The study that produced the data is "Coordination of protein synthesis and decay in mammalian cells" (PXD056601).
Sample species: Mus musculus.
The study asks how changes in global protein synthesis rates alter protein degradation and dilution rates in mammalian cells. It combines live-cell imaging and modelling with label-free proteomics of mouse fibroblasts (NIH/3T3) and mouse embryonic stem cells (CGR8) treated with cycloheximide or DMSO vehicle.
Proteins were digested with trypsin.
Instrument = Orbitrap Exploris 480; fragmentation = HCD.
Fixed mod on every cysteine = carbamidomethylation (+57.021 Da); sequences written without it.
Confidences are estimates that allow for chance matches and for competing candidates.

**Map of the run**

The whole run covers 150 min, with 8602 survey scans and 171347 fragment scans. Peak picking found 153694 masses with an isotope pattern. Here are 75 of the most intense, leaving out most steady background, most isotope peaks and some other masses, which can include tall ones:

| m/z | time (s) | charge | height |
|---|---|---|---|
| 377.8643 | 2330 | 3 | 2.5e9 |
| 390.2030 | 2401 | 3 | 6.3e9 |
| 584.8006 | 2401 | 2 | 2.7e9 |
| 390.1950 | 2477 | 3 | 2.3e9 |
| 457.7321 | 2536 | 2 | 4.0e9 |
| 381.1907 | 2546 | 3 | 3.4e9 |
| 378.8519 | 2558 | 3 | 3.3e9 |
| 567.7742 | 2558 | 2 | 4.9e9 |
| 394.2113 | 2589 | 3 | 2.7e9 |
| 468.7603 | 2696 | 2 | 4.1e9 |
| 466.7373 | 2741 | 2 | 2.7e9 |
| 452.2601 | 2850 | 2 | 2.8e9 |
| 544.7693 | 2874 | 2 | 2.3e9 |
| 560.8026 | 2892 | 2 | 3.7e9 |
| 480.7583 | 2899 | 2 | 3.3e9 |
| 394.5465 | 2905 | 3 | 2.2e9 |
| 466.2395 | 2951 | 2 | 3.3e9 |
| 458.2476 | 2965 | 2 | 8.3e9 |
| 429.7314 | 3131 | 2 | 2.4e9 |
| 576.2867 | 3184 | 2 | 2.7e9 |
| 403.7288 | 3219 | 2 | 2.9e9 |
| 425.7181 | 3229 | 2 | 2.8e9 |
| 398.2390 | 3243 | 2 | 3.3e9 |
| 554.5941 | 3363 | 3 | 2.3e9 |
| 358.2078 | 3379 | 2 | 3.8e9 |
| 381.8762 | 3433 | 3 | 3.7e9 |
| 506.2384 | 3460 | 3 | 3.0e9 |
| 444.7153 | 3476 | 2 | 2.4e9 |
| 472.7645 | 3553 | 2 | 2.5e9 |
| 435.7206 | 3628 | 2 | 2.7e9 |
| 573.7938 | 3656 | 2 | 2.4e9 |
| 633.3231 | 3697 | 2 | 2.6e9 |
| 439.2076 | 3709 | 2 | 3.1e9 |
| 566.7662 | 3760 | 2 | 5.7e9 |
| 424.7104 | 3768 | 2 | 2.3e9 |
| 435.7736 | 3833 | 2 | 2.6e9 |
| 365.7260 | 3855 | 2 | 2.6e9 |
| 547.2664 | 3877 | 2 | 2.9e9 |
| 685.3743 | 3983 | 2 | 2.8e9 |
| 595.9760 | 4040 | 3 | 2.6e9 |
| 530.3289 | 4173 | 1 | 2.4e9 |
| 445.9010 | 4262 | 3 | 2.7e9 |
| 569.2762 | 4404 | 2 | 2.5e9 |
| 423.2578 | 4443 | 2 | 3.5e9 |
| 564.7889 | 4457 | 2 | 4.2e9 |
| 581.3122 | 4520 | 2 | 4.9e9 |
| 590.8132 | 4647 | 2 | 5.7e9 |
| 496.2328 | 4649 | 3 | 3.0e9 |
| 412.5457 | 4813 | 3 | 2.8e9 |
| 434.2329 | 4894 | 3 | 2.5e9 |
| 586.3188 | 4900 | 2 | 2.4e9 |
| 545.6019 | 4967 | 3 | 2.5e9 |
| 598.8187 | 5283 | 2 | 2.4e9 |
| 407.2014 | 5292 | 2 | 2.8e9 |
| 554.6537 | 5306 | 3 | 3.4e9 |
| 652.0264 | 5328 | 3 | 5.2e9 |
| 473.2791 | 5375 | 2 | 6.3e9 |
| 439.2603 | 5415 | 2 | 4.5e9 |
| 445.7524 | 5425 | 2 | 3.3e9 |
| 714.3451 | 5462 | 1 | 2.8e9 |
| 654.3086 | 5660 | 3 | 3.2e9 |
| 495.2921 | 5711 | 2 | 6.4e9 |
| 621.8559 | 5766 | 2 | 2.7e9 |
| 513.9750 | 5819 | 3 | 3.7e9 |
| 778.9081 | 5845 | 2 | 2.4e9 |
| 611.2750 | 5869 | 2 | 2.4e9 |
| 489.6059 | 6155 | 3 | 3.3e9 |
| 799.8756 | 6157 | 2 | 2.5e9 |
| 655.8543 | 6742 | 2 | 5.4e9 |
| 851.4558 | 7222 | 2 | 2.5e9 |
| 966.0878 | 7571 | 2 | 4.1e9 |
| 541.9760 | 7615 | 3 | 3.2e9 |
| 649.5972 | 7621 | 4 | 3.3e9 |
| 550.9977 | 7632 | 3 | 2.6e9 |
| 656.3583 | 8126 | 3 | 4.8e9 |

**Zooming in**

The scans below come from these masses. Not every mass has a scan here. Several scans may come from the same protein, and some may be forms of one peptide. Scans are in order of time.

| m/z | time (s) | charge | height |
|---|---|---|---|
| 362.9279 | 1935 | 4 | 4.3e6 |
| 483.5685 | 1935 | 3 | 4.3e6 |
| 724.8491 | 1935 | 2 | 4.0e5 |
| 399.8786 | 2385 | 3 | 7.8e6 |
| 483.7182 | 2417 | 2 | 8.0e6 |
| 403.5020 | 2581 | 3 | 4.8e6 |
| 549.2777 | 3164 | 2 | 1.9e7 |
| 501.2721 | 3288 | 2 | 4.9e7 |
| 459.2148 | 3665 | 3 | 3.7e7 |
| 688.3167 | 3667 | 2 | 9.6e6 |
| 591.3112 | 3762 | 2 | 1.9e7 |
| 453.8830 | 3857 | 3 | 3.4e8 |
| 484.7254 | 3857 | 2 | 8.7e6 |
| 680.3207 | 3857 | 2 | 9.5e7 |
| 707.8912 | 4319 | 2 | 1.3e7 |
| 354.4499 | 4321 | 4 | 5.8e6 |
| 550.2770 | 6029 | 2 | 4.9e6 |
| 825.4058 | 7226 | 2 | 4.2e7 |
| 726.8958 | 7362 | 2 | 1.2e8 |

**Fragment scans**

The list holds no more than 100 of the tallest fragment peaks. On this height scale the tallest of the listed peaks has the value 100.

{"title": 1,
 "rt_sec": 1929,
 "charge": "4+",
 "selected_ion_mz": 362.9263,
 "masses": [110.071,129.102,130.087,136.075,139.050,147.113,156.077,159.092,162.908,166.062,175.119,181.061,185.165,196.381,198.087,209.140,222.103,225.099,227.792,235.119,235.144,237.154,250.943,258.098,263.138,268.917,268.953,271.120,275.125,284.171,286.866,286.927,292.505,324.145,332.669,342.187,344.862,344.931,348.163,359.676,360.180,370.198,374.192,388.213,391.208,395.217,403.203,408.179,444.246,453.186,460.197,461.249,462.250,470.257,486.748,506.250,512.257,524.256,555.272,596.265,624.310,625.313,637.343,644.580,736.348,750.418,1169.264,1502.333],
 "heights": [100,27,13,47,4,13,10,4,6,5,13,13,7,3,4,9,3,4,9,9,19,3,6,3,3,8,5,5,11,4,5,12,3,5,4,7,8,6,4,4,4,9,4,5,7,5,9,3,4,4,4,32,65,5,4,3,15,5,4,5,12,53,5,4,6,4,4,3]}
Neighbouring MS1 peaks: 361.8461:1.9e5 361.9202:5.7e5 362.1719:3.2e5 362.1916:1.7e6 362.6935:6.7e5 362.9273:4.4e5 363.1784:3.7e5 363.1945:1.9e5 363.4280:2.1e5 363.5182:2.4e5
Putative peptide: QNPHHVHEWHK, 90%
Source protein: Pre-mRNA-splicing factor SYF1 (Xab2, Q9DCD2)
Ions assigned: 110.071 H immonium, 129.102 y1-H2O, 130.087 y1-NH3, 147.113 y1, 159.092 W immonium, 225.099 b2-H2O, 284.171 y2, 359.676 y5-H2O^2+, 374.192 internal-HHV, 453.186 internal-HEW, 460.197 b4-NH3, 470.257 y3, 486.748 y7^2+, 555.272 y8^2+, 596.265 b5-H2O, 736.348 y5

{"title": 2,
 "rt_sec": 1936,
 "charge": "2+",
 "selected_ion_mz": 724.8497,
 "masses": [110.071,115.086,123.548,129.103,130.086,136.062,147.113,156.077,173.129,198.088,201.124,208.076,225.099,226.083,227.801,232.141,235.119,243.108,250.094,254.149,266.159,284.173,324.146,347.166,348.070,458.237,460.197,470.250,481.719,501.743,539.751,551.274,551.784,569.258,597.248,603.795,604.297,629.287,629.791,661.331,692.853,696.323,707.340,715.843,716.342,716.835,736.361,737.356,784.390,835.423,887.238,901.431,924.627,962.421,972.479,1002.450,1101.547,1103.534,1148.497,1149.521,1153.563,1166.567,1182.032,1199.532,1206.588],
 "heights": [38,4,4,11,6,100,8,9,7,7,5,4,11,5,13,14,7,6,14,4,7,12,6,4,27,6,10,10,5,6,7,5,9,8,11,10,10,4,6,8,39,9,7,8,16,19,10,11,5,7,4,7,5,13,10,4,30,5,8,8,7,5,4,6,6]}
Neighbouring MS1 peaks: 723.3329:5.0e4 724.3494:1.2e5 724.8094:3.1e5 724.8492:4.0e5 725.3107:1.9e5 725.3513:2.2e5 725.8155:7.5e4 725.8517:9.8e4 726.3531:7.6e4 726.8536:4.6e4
Same neutral mass as scan 1, in a different charge state and at about the same time. Shared peaks include scan 1's y1, y2, y3 and y5.
Putative peptide: QNPHHVHEWHK, 99%
Source protein: Pre-mRNA-splicing factor SYF1 (Xab2, Q9DCD2)
Ions assigned: 110.071 H immonium, 129.103 y1-H2O, 130.086 y1-NH3, 147.113 y1, 225.099 b2-H2O, 226.083 b2-NH3, 243.108 b2, 266.159 y2-H2O, 284.173 y2, 460.197 b4-NH3, 470.250 y3, 481.719 b8-NH3^2+, 597.248 b5-NH3, 603.795 y9^2+, 604.297 y9^2+ isotope, 696.323 b6-NH3, 715.843 precursor-H2O^2+, 716.342 precursor-NH3^2+, 736.361 y5, 835.423 y6, 962.421 b8-NH3, 972.479 y7, 1148.497 b9-NH3, 1206.588 y9

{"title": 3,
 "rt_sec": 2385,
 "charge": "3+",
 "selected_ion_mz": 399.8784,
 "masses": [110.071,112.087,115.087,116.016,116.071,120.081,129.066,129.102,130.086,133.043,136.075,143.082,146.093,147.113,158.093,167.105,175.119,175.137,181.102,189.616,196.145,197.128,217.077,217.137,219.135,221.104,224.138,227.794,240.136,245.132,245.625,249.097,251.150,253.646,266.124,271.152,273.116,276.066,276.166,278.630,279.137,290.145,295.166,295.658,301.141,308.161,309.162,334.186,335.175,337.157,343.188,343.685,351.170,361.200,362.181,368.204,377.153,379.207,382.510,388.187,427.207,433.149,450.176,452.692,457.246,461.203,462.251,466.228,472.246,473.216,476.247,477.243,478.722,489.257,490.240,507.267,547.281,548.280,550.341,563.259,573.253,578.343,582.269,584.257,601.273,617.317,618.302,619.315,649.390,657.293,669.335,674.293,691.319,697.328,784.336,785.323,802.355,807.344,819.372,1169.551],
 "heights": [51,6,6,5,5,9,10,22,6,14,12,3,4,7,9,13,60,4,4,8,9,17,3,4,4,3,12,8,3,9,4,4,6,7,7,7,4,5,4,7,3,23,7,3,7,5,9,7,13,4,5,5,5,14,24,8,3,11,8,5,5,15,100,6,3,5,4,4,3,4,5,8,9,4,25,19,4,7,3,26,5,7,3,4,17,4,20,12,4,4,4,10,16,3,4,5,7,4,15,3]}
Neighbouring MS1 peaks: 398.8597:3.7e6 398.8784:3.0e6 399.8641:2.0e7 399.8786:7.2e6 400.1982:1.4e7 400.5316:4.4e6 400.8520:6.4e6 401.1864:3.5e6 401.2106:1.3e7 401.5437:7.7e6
Putative peptide: none found
A peptide near this m/z would explain some peaks: QIHQQLCDR (3+, m/z 399.86): 175.119 y1, 290.145 y2, 379.207 b3, 450.176 y3, 507.267 b4, 563.259 y4, 691.319 y5, 819.372 y6

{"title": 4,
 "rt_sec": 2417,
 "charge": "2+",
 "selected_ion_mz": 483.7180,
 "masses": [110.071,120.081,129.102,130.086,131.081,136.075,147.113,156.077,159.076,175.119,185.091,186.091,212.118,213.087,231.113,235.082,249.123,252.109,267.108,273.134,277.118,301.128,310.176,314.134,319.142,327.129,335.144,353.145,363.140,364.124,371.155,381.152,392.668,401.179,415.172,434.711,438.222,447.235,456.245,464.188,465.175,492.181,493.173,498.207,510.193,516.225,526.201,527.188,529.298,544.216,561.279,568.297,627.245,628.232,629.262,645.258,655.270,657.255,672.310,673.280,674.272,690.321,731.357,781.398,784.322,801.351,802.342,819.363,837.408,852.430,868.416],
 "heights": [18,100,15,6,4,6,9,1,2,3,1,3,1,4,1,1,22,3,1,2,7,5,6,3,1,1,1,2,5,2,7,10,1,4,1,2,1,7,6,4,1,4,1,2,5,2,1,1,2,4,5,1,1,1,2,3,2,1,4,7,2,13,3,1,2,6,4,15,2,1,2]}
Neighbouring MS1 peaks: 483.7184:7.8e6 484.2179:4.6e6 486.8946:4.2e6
Putative peptide: FEENHYK, 99%
Source protein: Metalloreductase STEAP3 (Steap3, Q8CI59)
Ions assigned: 110.071 H immonium, 120.081 F immonium, 129.102 y1-H2O, 130.086 y1-NH3, 136.075 Y immonium, 147.113 y1, 249.123 a2, 252.109 internal-NH, 273.134 internal-HY-CO, 277.118 b2, 301.128 internal-HY, 310.176 y2, 363.140 internal-ENH-H2O, 381.152 internal-ENH, 401.179 y6-H2O^2+, 415.172 internal-NHY, 447.235 y3, 510.193 internal-EENH, 544.216 internal-ENHY, 561.279 y4, 657.255 b5, 672.310 y5-H2O, 690.321 y5, 801.351 y6-H2O, 802.342 y6-NH3, 819.363 y6

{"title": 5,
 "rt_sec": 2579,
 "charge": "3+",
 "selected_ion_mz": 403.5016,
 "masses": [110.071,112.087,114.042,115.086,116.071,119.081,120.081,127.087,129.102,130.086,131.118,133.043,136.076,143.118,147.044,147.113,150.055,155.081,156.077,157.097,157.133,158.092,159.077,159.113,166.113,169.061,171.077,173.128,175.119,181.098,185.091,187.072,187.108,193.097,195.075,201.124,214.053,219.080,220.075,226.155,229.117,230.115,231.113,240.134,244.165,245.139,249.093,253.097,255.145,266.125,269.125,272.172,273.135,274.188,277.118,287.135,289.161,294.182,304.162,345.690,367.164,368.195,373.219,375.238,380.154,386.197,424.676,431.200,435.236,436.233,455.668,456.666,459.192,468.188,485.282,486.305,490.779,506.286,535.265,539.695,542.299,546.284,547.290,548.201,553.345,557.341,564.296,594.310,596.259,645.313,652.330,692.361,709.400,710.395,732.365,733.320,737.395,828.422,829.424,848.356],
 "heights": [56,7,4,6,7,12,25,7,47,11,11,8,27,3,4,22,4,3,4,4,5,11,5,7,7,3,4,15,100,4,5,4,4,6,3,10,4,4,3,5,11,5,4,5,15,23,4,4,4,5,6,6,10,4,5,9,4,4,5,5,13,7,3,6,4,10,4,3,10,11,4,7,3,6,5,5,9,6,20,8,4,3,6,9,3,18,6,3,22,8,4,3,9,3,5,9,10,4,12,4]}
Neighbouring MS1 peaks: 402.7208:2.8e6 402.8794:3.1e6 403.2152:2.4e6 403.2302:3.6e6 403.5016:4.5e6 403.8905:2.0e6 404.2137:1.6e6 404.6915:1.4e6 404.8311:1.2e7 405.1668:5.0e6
Putative peptide: LCSDHCFNR, 99%
Source protein: Zinc finger MYM-type protein 2 (Zmym2, Q9CU65)
Ions assigned: 110.071 H immonium, 112.087 R-NH3 immonium, 120.081 F immonium, 133.043 C(cam) immonium, 158.092 y1-NH3, 175.119 y1, 289.161 y2, 367.164 y5^2+, 424.676 y6^2+, 436.233 y3, 459.192 y7-H2O^2+, 468.188 y7^2+, 539.695 y8-NH3^2+, 548.201 y8^2+, 596.259 y4, 733.320 y5, 848.356 y6

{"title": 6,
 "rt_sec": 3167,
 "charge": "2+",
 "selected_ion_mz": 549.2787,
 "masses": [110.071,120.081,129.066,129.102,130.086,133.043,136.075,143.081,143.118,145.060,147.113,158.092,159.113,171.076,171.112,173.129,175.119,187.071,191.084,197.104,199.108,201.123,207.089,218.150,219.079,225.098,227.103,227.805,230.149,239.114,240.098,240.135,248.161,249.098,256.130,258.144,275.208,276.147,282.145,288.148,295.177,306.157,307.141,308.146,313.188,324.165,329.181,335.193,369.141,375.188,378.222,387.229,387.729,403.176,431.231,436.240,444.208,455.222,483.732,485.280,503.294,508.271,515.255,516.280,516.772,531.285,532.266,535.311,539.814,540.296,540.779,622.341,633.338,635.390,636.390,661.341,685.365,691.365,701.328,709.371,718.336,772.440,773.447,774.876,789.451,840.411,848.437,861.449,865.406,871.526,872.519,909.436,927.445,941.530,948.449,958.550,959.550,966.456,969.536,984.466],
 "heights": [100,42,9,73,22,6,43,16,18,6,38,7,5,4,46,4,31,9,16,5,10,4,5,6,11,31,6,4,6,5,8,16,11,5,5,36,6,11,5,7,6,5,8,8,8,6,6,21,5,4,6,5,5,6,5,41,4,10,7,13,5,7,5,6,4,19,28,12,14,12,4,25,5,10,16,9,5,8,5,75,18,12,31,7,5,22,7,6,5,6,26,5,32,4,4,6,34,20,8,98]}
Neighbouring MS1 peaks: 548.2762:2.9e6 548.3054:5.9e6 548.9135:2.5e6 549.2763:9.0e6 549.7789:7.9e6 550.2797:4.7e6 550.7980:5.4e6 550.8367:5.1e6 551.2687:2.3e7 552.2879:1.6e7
Putative peptide: IGSMSSVTSTK, 99%
Source protein: Protein ITPRID2 (Itprid2, Q922B9)
Ions assigned: 129.102 y1-H2O, 130.086 y1-NH3, 143.118 a2, 147.113 y1, 171.112 b2, 230.149 a3, 240.135 b3-H2O, 248.161 y2, 258.144 b3, 335.193 y3, 375.188 internal-SSVT, 436.240 y4, 455.222 y9-H2O^2+, 483.732 y10-H2O^2+, 535.311 y5, 622.341 y6, 691.365 y7-H2O, 709.371 y7, 840.411 y8, 909.436 y9-H2O, 927.445 y9, 966.456 y10-H2O, 984.466 y10

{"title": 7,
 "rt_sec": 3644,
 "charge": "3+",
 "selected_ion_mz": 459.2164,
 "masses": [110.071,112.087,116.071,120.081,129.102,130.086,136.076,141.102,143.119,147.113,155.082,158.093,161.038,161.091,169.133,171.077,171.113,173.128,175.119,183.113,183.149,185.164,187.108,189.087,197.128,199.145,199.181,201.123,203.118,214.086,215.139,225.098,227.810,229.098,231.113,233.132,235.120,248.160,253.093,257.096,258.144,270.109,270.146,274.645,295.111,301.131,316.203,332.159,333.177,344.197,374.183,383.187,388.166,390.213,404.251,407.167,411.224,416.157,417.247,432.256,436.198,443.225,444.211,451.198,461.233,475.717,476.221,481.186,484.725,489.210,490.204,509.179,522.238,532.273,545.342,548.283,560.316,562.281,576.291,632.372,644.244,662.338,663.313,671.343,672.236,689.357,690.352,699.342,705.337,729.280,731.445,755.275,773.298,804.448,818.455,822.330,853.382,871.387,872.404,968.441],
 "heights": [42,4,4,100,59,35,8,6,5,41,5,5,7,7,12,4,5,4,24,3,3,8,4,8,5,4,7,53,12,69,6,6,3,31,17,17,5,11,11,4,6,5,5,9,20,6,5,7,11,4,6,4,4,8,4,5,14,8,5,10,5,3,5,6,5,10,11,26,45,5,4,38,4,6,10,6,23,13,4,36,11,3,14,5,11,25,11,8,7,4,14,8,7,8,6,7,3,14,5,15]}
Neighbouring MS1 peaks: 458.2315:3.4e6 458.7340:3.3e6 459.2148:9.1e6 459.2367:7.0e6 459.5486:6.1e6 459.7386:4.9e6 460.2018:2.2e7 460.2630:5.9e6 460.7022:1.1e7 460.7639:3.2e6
Putative peptide: FM[+15.9949]LPGDHTQGEK, 99%
Source protein: Metalloreductase STEAP3 (Steap3, Q8CI59)
Ions assigned: 110.071 H immonium, 120.081 F immonium, 129.102 y1-H2O, 130.086 y1-NH3, 147.113 y1, 231.113 b2-CH4SO, 258.144 y2-H2O, 270.109 internal-PGD, 295.111 b2, 333.177 y3, 344.197 b3-CH4SO, 407.167 internal-PGDH, 436.198 y8^2+, 443.225 y4-H2O, 444.211 y4-NH3, 461.233 y4, 475.717 y9-H2O^2+, 476.221 y9-H2O^2+ isotope, 484.725 y9^2+, 522.238 b9^2+, 562.281 y5, 699.342 y6, 853.382 y8-H2O, 871.387 y8, 968.441 y9

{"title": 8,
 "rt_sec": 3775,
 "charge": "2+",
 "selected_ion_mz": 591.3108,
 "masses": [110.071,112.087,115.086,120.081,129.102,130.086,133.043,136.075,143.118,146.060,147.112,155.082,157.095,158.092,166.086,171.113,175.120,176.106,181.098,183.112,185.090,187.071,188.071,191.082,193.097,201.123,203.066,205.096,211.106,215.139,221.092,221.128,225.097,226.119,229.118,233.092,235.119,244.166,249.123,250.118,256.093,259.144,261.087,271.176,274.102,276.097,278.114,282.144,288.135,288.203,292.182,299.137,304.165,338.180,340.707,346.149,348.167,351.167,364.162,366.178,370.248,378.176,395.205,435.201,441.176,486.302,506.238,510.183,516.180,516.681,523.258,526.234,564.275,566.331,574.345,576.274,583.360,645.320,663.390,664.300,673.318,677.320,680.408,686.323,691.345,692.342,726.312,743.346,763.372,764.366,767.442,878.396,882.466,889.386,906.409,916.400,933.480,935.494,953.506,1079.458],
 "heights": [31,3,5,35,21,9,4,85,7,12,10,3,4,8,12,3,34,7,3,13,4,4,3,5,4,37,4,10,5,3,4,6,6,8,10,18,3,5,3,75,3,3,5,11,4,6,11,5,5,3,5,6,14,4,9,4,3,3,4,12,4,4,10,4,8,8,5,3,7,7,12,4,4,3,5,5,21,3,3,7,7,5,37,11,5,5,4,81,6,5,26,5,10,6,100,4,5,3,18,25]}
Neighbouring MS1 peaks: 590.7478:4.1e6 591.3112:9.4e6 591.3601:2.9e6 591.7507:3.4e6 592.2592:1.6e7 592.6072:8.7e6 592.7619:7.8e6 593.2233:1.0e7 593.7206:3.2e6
Putative peptide: EVADSPPPLTR, 98%
Source protein: Protein ITPRID2 (Itprid2, Q922B9)
Ions assigned: 112.087 R-NH3 immonium, 158.092 y1-NH3, 175.120 y1, 201.123 a2, 211.106 b2-H2O, 229.118 b2, 256.093 internal-ADS-H2O, 274.102 internal-ADS, 282.144 b3-H2O, 292.182 y5^2+, 340.707 y6^2+, 486.302 y4, 566.331 y5-NH3, 583.360 y5, 663.390 y6-NH3, 680.408 y6, 767.442 y7, 882.466 y8, 935.494 y9-H2O, 953.506 y9
Looks chimeric with: NYYGYQGYR (2+, m/z 592.26): 278.114 b2, 338.180 y2, 395.205 y3, 441.176 b3, 686.323 y5, 743.346 y6, 906.409 y7

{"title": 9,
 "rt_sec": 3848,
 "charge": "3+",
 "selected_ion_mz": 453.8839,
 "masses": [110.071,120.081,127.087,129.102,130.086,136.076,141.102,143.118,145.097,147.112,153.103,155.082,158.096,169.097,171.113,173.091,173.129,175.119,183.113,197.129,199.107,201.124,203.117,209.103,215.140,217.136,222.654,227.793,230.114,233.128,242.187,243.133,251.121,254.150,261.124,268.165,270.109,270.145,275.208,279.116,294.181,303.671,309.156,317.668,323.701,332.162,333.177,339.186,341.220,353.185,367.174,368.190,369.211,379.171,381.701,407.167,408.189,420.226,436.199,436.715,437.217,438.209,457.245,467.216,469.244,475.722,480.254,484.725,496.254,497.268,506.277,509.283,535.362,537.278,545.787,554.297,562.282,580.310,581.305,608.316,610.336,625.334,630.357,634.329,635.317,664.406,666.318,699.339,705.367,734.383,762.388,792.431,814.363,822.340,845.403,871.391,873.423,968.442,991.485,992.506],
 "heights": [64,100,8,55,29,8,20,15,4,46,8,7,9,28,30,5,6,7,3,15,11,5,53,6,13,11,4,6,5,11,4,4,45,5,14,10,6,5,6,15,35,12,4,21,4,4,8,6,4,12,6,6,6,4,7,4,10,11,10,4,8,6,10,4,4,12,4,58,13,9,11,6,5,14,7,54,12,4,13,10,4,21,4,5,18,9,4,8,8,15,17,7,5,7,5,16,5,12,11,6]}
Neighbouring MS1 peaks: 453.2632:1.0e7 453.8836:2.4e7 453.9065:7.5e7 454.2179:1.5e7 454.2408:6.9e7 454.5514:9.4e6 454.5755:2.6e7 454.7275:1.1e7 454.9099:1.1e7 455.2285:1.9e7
Relative to scan 7, the neutral mass is about 16.00 Da lighter. The peaks in common include scan 7's y1, y3, y5, y6, y8, y8^2+, y9 and y9^2+. Moved by the same mass: that scan's b2 to 279.116.
Putative peptide: FMLPGDHTQGEK, 99%
Source protein: Metalloreductase STEAP3 (Steap3, Q8CI59)
Ions assigned: 110.071 H immonium, 120.081 F immonium, 129.102 y1-H2O, 130.086 y1-NH3, 147.112 y1, 251.121 a2, 268.165 internal-LPG, 270.109 internal-PGD, 279.116 b2, 333.177 y3, 367.174 internal-HTQ, 407.167 internal-PGDH, 436.199 y8^2+, 475.722 y9-H2O^2+, 484.725 y9^2+, 562.282 y5, 699.339 y6, 814.363 y7, 871.391 y8, 968.442 y9

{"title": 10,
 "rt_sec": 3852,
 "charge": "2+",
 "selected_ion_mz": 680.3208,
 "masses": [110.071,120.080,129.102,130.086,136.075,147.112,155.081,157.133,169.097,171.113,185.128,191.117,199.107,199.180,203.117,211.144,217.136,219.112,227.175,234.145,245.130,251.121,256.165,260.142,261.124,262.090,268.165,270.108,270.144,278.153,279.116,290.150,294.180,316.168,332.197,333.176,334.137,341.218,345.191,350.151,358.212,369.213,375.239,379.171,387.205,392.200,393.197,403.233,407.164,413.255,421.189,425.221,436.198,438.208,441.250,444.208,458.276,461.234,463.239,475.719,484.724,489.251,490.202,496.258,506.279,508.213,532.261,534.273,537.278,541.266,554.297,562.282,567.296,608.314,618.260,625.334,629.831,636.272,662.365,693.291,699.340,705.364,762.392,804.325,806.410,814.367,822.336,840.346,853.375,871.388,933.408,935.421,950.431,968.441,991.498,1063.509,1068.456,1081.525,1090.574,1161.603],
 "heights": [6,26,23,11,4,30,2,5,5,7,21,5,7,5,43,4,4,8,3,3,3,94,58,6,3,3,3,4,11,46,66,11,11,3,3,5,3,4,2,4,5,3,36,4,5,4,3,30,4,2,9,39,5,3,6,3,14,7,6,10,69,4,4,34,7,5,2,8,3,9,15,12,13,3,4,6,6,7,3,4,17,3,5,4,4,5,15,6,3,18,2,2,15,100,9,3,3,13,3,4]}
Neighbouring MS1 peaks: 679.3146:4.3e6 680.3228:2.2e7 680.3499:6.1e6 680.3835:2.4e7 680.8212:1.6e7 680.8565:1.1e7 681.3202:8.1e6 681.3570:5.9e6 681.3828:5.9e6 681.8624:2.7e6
The same neutral mass as scan 9, in a different charge state and at about the same time. The peaks in common include scan 9's y3, y5, y6, y7, y8, y8^2+, y9 and y9^2+.
Putative peptide: FMLPGDHTQGEK, 99%
Source protein: Metalloreductase STEAP3 (Steap3, Q8CI59)
Ions assigned: 110.071 H immonium, 120.080 F immonium, 129.102 y1-H2O, 130.086 y1-NH3, 147.112 y1, 155.081 internal-PG, 211.144 internal-LP, 217.136 internal-ML-CO, 245.130 internal-ML, 251.121 a2, 268.165 internal-LPG, 270.108 internal-PGD, 279.116 b2, 333.176 y3, 392.200 b3, 407.164 internal-PGDH, 436.198 y8^2+, 444.208 y4-NH3, 461.234 y4, 475.719 y9-H2O^2+, 484.724 y9^2+, 489.251 b4, 508.213 internal-PGDHT, 532.261 y10-H2O^2+, 541.266 y10^2+, 562.282 y5, 636.272 internal-PGDHTQ, 699.340 y6, 814.367 y7, 853.375 y8-H2O, 871.388 y8, 950.431 y9-H2O, 968.441 y9, 1063.509 y10-H2O, 1081.525 y10

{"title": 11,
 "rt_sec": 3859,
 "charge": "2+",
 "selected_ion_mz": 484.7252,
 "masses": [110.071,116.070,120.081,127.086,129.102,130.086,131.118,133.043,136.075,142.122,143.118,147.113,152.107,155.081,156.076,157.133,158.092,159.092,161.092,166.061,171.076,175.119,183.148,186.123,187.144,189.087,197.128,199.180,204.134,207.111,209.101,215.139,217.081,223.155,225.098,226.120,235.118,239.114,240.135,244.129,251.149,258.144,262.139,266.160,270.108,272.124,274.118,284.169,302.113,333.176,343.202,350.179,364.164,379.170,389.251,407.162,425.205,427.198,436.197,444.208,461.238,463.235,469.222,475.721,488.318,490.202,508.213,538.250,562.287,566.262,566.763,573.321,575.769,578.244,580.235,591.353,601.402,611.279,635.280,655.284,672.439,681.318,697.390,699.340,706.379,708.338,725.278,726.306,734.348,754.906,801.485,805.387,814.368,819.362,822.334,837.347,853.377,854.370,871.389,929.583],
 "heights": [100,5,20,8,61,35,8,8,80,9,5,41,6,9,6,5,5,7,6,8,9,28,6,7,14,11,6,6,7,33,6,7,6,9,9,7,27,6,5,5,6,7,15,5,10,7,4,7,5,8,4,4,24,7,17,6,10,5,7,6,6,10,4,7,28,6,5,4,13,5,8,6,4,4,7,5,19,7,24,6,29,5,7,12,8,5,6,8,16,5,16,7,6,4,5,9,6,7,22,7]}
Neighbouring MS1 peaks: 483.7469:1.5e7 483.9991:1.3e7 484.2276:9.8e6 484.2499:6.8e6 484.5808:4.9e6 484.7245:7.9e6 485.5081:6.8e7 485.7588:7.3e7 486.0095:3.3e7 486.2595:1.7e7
Compared with scan 10, the neutral mass is about 391.19 Da lighter. The two peak together, so the shorter may have broken off the longer in the ion source. Recurring here: scan 10's y1, y3, y4, y5, y6, y7, y8 and y8^2+.
Putative peptide: PGDHTQGEK, 99%
Source protein: Metalloreductase STEAP3 (Steap3, Q8CI59)
Ions assigned: 110.071 H immonium, 127.086 a2, 129.102 y1-H2O, 130.086 y1-NH3, 147.113 y1, 155.081 b2, 258.144 y2-H2O, 270.108 b3, 333.176 y3, 350.179 y6^2+, 379.170 a4, 407.162 b4, 427.198 y8-H2O^2+, 436.197 y8^2+, 444.208 y4-NH3, 461.238 y4, 475.721 precursor-H2O^2+, 490.202 b5-H2O, 508.213 b5, 562.287 y5, 681.318 y6-H2O, 699.340 y6, 814.368 y7, 822.334 b8, 853.377 y8-H2O, 854.370 y8-NH3, 871.389 y8

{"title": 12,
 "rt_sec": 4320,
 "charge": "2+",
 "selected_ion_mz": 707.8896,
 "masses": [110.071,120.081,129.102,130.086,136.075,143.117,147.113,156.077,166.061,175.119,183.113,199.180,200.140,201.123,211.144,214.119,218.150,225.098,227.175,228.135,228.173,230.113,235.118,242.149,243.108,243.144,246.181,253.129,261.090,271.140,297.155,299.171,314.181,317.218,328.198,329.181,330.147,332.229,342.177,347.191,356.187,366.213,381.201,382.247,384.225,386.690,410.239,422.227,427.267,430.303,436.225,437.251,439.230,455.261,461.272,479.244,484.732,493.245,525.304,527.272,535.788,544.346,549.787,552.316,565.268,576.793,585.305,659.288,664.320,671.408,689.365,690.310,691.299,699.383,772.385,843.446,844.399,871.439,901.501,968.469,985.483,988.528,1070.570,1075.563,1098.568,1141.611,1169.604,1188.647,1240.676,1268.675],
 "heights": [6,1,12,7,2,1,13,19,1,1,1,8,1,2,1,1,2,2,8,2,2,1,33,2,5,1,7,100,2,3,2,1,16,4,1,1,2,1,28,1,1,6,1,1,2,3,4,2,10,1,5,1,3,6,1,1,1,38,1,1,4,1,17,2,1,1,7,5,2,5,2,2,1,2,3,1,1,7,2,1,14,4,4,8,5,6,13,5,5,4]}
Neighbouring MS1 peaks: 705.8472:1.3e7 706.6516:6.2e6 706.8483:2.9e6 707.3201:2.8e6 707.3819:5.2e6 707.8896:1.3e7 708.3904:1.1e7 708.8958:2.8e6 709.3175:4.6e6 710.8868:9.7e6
Putative peptide: SHRYDLVNLAVK, 99%
Source protein: Metalloreductase STEAP3 (Steap3, Q8CI59)
Ions assigned: 110.071 H immonium, 129.102 y1-H2O, 130.086 y1-NH3, 136.075 Y immonium, 147.113 y1, 225.098 b2, 246.181 y2, 299.171 internal-NLA, 317.218 y3, 381.201 b3, 386.690 b6^2+, 430.303 y4, 436.225 b7^2+, 484.732 b8-NH3^2+, 493.245 b8^2+, 544.346 y5, 549.787 b9^2+, 576.793 b10-NH3^2+, 585.305 b10^2+, 659.288 b5, 699.383 precursor-NH3^2+, 843.446 a7, 871.439 b7, 985.483 b8, 1070.570 a9, 1098.568 b9, 1141.611 a10, 1169.604 b10, 1240.676 a11, 1268.675 b11

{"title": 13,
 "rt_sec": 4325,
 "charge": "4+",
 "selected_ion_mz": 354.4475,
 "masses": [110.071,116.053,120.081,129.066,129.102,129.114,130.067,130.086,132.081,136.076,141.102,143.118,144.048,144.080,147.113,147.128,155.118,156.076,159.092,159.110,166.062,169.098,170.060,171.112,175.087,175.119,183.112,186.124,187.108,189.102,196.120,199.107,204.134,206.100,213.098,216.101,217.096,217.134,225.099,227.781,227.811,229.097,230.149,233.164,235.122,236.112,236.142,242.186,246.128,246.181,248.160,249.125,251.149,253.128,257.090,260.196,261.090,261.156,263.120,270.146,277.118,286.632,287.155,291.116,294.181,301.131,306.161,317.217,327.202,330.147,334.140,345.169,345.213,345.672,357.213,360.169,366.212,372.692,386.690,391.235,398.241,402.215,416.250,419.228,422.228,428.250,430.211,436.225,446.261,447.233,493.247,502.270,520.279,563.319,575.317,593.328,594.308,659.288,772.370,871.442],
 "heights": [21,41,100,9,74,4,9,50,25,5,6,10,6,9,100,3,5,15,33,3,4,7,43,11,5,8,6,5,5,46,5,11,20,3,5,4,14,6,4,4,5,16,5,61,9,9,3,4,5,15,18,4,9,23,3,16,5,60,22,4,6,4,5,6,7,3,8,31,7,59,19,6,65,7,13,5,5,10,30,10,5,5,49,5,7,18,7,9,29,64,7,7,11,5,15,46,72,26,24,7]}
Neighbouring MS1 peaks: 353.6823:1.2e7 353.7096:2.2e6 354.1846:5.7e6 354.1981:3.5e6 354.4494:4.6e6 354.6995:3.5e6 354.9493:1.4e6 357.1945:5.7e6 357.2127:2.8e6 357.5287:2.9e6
The same neutral mass as scan 12, at another charge and at about the same time. The peaks in common include that scan's b5, b6^2+, b7, b7^2+, b8^2+, y1, y2 and y3.
Putative peptide: SHRYDLVNLAVK, 90%
Source protein: Metalloreductase STEAP3 (Steap3, Q8CI59)
Ions assigned: 110.071 H immonium, 129.102 y1-H2O, 129.114 R immonium, 130.086 y1-NH3, 136.076 Y immonium, 147.113 y1, 159.110 y3^2+, 225.099 b2, 246.181 y2, 317.217 y3, 327.202 internal-LVN, 330.147 b5^2+, 386.690 b6^2+, 398.241 internal-VNLA, 436.225 b7^2+, 493.247 b8^2+, 659.288 b5, 772.370 b6, 871.442 b7

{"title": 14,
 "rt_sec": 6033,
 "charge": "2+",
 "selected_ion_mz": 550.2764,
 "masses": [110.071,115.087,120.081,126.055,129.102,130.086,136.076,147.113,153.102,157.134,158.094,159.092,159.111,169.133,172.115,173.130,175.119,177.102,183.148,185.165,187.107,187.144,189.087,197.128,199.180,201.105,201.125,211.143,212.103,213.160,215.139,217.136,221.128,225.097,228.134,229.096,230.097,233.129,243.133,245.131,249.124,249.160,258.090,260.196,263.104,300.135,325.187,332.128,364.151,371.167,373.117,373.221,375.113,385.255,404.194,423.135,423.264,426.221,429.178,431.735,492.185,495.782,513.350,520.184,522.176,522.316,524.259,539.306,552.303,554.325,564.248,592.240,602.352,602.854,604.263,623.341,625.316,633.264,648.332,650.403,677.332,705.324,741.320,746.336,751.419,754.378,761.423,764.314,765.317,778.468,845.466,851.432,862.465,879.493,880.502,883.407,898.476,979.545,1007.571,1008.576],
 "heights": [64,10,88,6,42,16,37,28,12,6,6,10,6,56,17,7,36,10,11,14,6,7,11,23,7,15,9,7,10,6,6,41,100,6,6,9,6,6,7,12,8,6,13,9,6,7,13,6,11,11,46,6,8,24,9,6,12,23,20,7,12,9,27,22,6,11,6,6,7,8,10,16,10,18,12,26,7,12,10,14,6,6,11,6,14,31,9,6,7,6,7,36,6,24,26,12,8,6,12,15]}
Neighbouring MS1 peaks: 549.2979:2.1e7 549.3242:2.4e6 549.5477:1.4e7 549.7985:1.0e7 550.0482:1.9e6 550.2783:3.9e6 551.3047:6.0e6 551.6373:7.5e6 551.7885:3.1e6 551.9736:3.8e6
Putative peptide: TFPMAEYLK, 99%
Source protein: Replication factor C subunit 2 (Rfc2, Q9WUK4)
Ions assigned: 120.081 F immonium, 129.102 y1-H2O, 130.086 y1-NH3, 136.076 Y immonium, 147.113 y1, 221.128 a2, 249.124 b2, 260.196 y2, 300.135 internal-PMA, 332.128 internal-MAE, 364.151 internal-AEY, 423.264 y3, 426.221 y7^2+, 429.178 internal-PMAE, 552.303 y4, 592.240 internal-PMAEY, 623.341 y5, 705.324 internal-PMAEYL, 754.378 y6, 851.432 y7
Looks chimeric with: MIPCDFLIPVQTQHPIRK (4+, m/z 549.05): 245.131 b2, 513.350 y4, 764.314 b6, 778.468 y6, 1007.571 y8

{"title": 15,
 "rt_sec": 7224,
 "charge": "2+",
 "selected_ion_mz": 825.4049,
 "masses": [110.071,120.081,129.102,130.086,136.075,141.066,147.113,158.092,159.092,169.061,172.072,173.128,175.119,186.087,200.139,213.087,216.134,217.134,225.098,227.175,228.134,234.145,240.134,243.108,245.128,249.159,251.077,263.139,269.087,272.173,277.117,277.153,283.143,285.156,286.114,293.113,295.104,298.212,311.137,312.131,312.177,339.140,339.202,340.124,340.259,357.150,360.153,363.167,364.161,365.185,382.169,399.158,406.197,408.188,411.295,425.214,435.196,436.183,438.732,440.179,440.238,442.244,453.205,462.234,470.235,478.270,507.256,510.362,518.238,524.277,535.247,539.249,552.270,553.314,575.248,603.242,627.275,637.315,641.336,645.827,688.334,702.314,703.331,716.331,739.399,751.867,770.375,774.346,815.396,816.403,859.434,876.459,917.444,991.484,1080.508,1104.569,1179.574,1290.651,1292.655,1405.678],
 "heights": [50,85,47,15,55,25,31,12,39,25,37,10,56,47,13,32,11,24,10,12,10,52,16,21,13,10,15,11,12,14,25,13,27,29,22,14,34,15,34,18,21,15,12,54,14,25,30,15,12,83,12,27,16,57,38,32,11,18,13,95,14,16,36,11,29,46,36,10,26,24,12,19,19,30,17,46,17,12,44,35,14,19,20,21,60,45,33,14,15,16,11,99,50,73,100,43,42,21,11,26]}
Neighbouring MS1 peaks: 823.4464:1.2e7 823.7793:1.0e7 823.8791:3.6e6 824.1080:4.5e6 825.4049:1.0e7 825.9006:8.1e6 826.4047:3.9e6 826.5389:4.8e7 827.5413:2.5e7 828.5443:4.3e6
Putative peptide: FPDWLDHWLQHR, 99%
Source protein: Metalloreductase STEAP3 (Steap3, Q8CI59)
Ions assigned: 110.071 H immonium, 120.081 F immonium, 158.092 y1-NH3, 159.092 W immonium, 175.119 y1, 217.134 a2, 245.128 b2, 312.177 y2, 360.153 b3, 438.732 y6^2+, 440.238 y3, 553.314 y4, 627.275 internal-PDWLD, 637.315 y9-NH3^2+, 645.827 y9^2+, 739.399 y5, 751.867 y11^2+, 774.346 b6, 816.403 precursor-H2O^2+, 859.434 y6-NH3, 876.459 y6, 991.484 y7, 1104.569 y8, 1290.651 y9, 1405.678 y10
Looks chimeric with: ANGNLVYFEYIMSK (2+, m/z 824.91): 147.113 y1, 186.087 b2, 234.145 y2, 243.108 b3, 357.150 b4, 365.185 y3, 470.235 b5, 478.270 y4, 641.336 y5, 770.375 y6, 917.444 y7, 1080.508 y8, 1179.574 y9, 1292.655 y10

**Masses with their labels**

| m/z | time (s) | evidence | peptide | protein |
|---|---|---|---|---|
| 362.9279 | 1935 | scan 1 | QNPHHVHEWHK | Xab2 |
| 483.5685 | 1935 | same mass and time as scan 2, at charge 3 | QNPHHVHEWHK | Xab2 |
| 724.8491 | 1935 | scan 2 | QNPHHVHEWHK | Xab2 |
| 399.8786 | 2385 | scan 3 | unlabelled | - |
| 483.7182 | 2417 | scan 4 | FEENHYK | Steap3 |
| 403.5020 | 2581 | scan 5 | LCSDHCFNR | Zmym2 |
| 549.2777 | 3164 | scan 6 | IGSMSSVTSTK | Itprid2 |
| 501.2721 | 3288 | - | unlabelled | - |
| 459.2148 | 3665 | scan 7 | FM[+15.9949]LPGDHTQGEK | Steap3 |
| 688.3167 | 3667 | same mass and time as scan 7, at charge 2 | FM[+15.9949]LPGDHTQGEK | Steap3 |
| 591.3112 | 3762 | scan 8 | EVADSPPPLTR | Itprid2 |
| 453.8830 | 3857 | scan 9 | FMLPGDHTQGEK | Steap3 |
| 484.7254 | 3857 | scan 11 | PGDHTQGEK | Steap3 |
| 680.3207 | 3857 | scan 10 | FMLPGDHTQGEK | Steap3 |
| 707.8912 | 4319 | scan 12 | SHRYDLVNLAVK | Steap3 |
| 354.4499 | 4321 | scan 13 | SHRYDLVNLAVK | Steap3 |
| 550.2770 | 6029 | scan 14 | TFPMAEYLK | Rfc2 |
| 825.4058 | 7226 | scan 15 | FPDWLDHWLQHR | Steap3 |
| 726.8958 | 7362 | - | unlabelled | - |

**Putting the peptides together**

- Scans 4, 7, 9, 10, 11, 12, 13 and 15: 5 peptides of Metalloreductase STEAP3 (Steap3, Q8CI59). These scans cover residues 291-302, 328-339, 419-425 and 473-484 of its 488 residues.
- Scans 6 and 8: 2 peptides of Protein ITPRID2 (Itprid2, Q922B9). These scans cover residues 266-287 of its 1252 residues.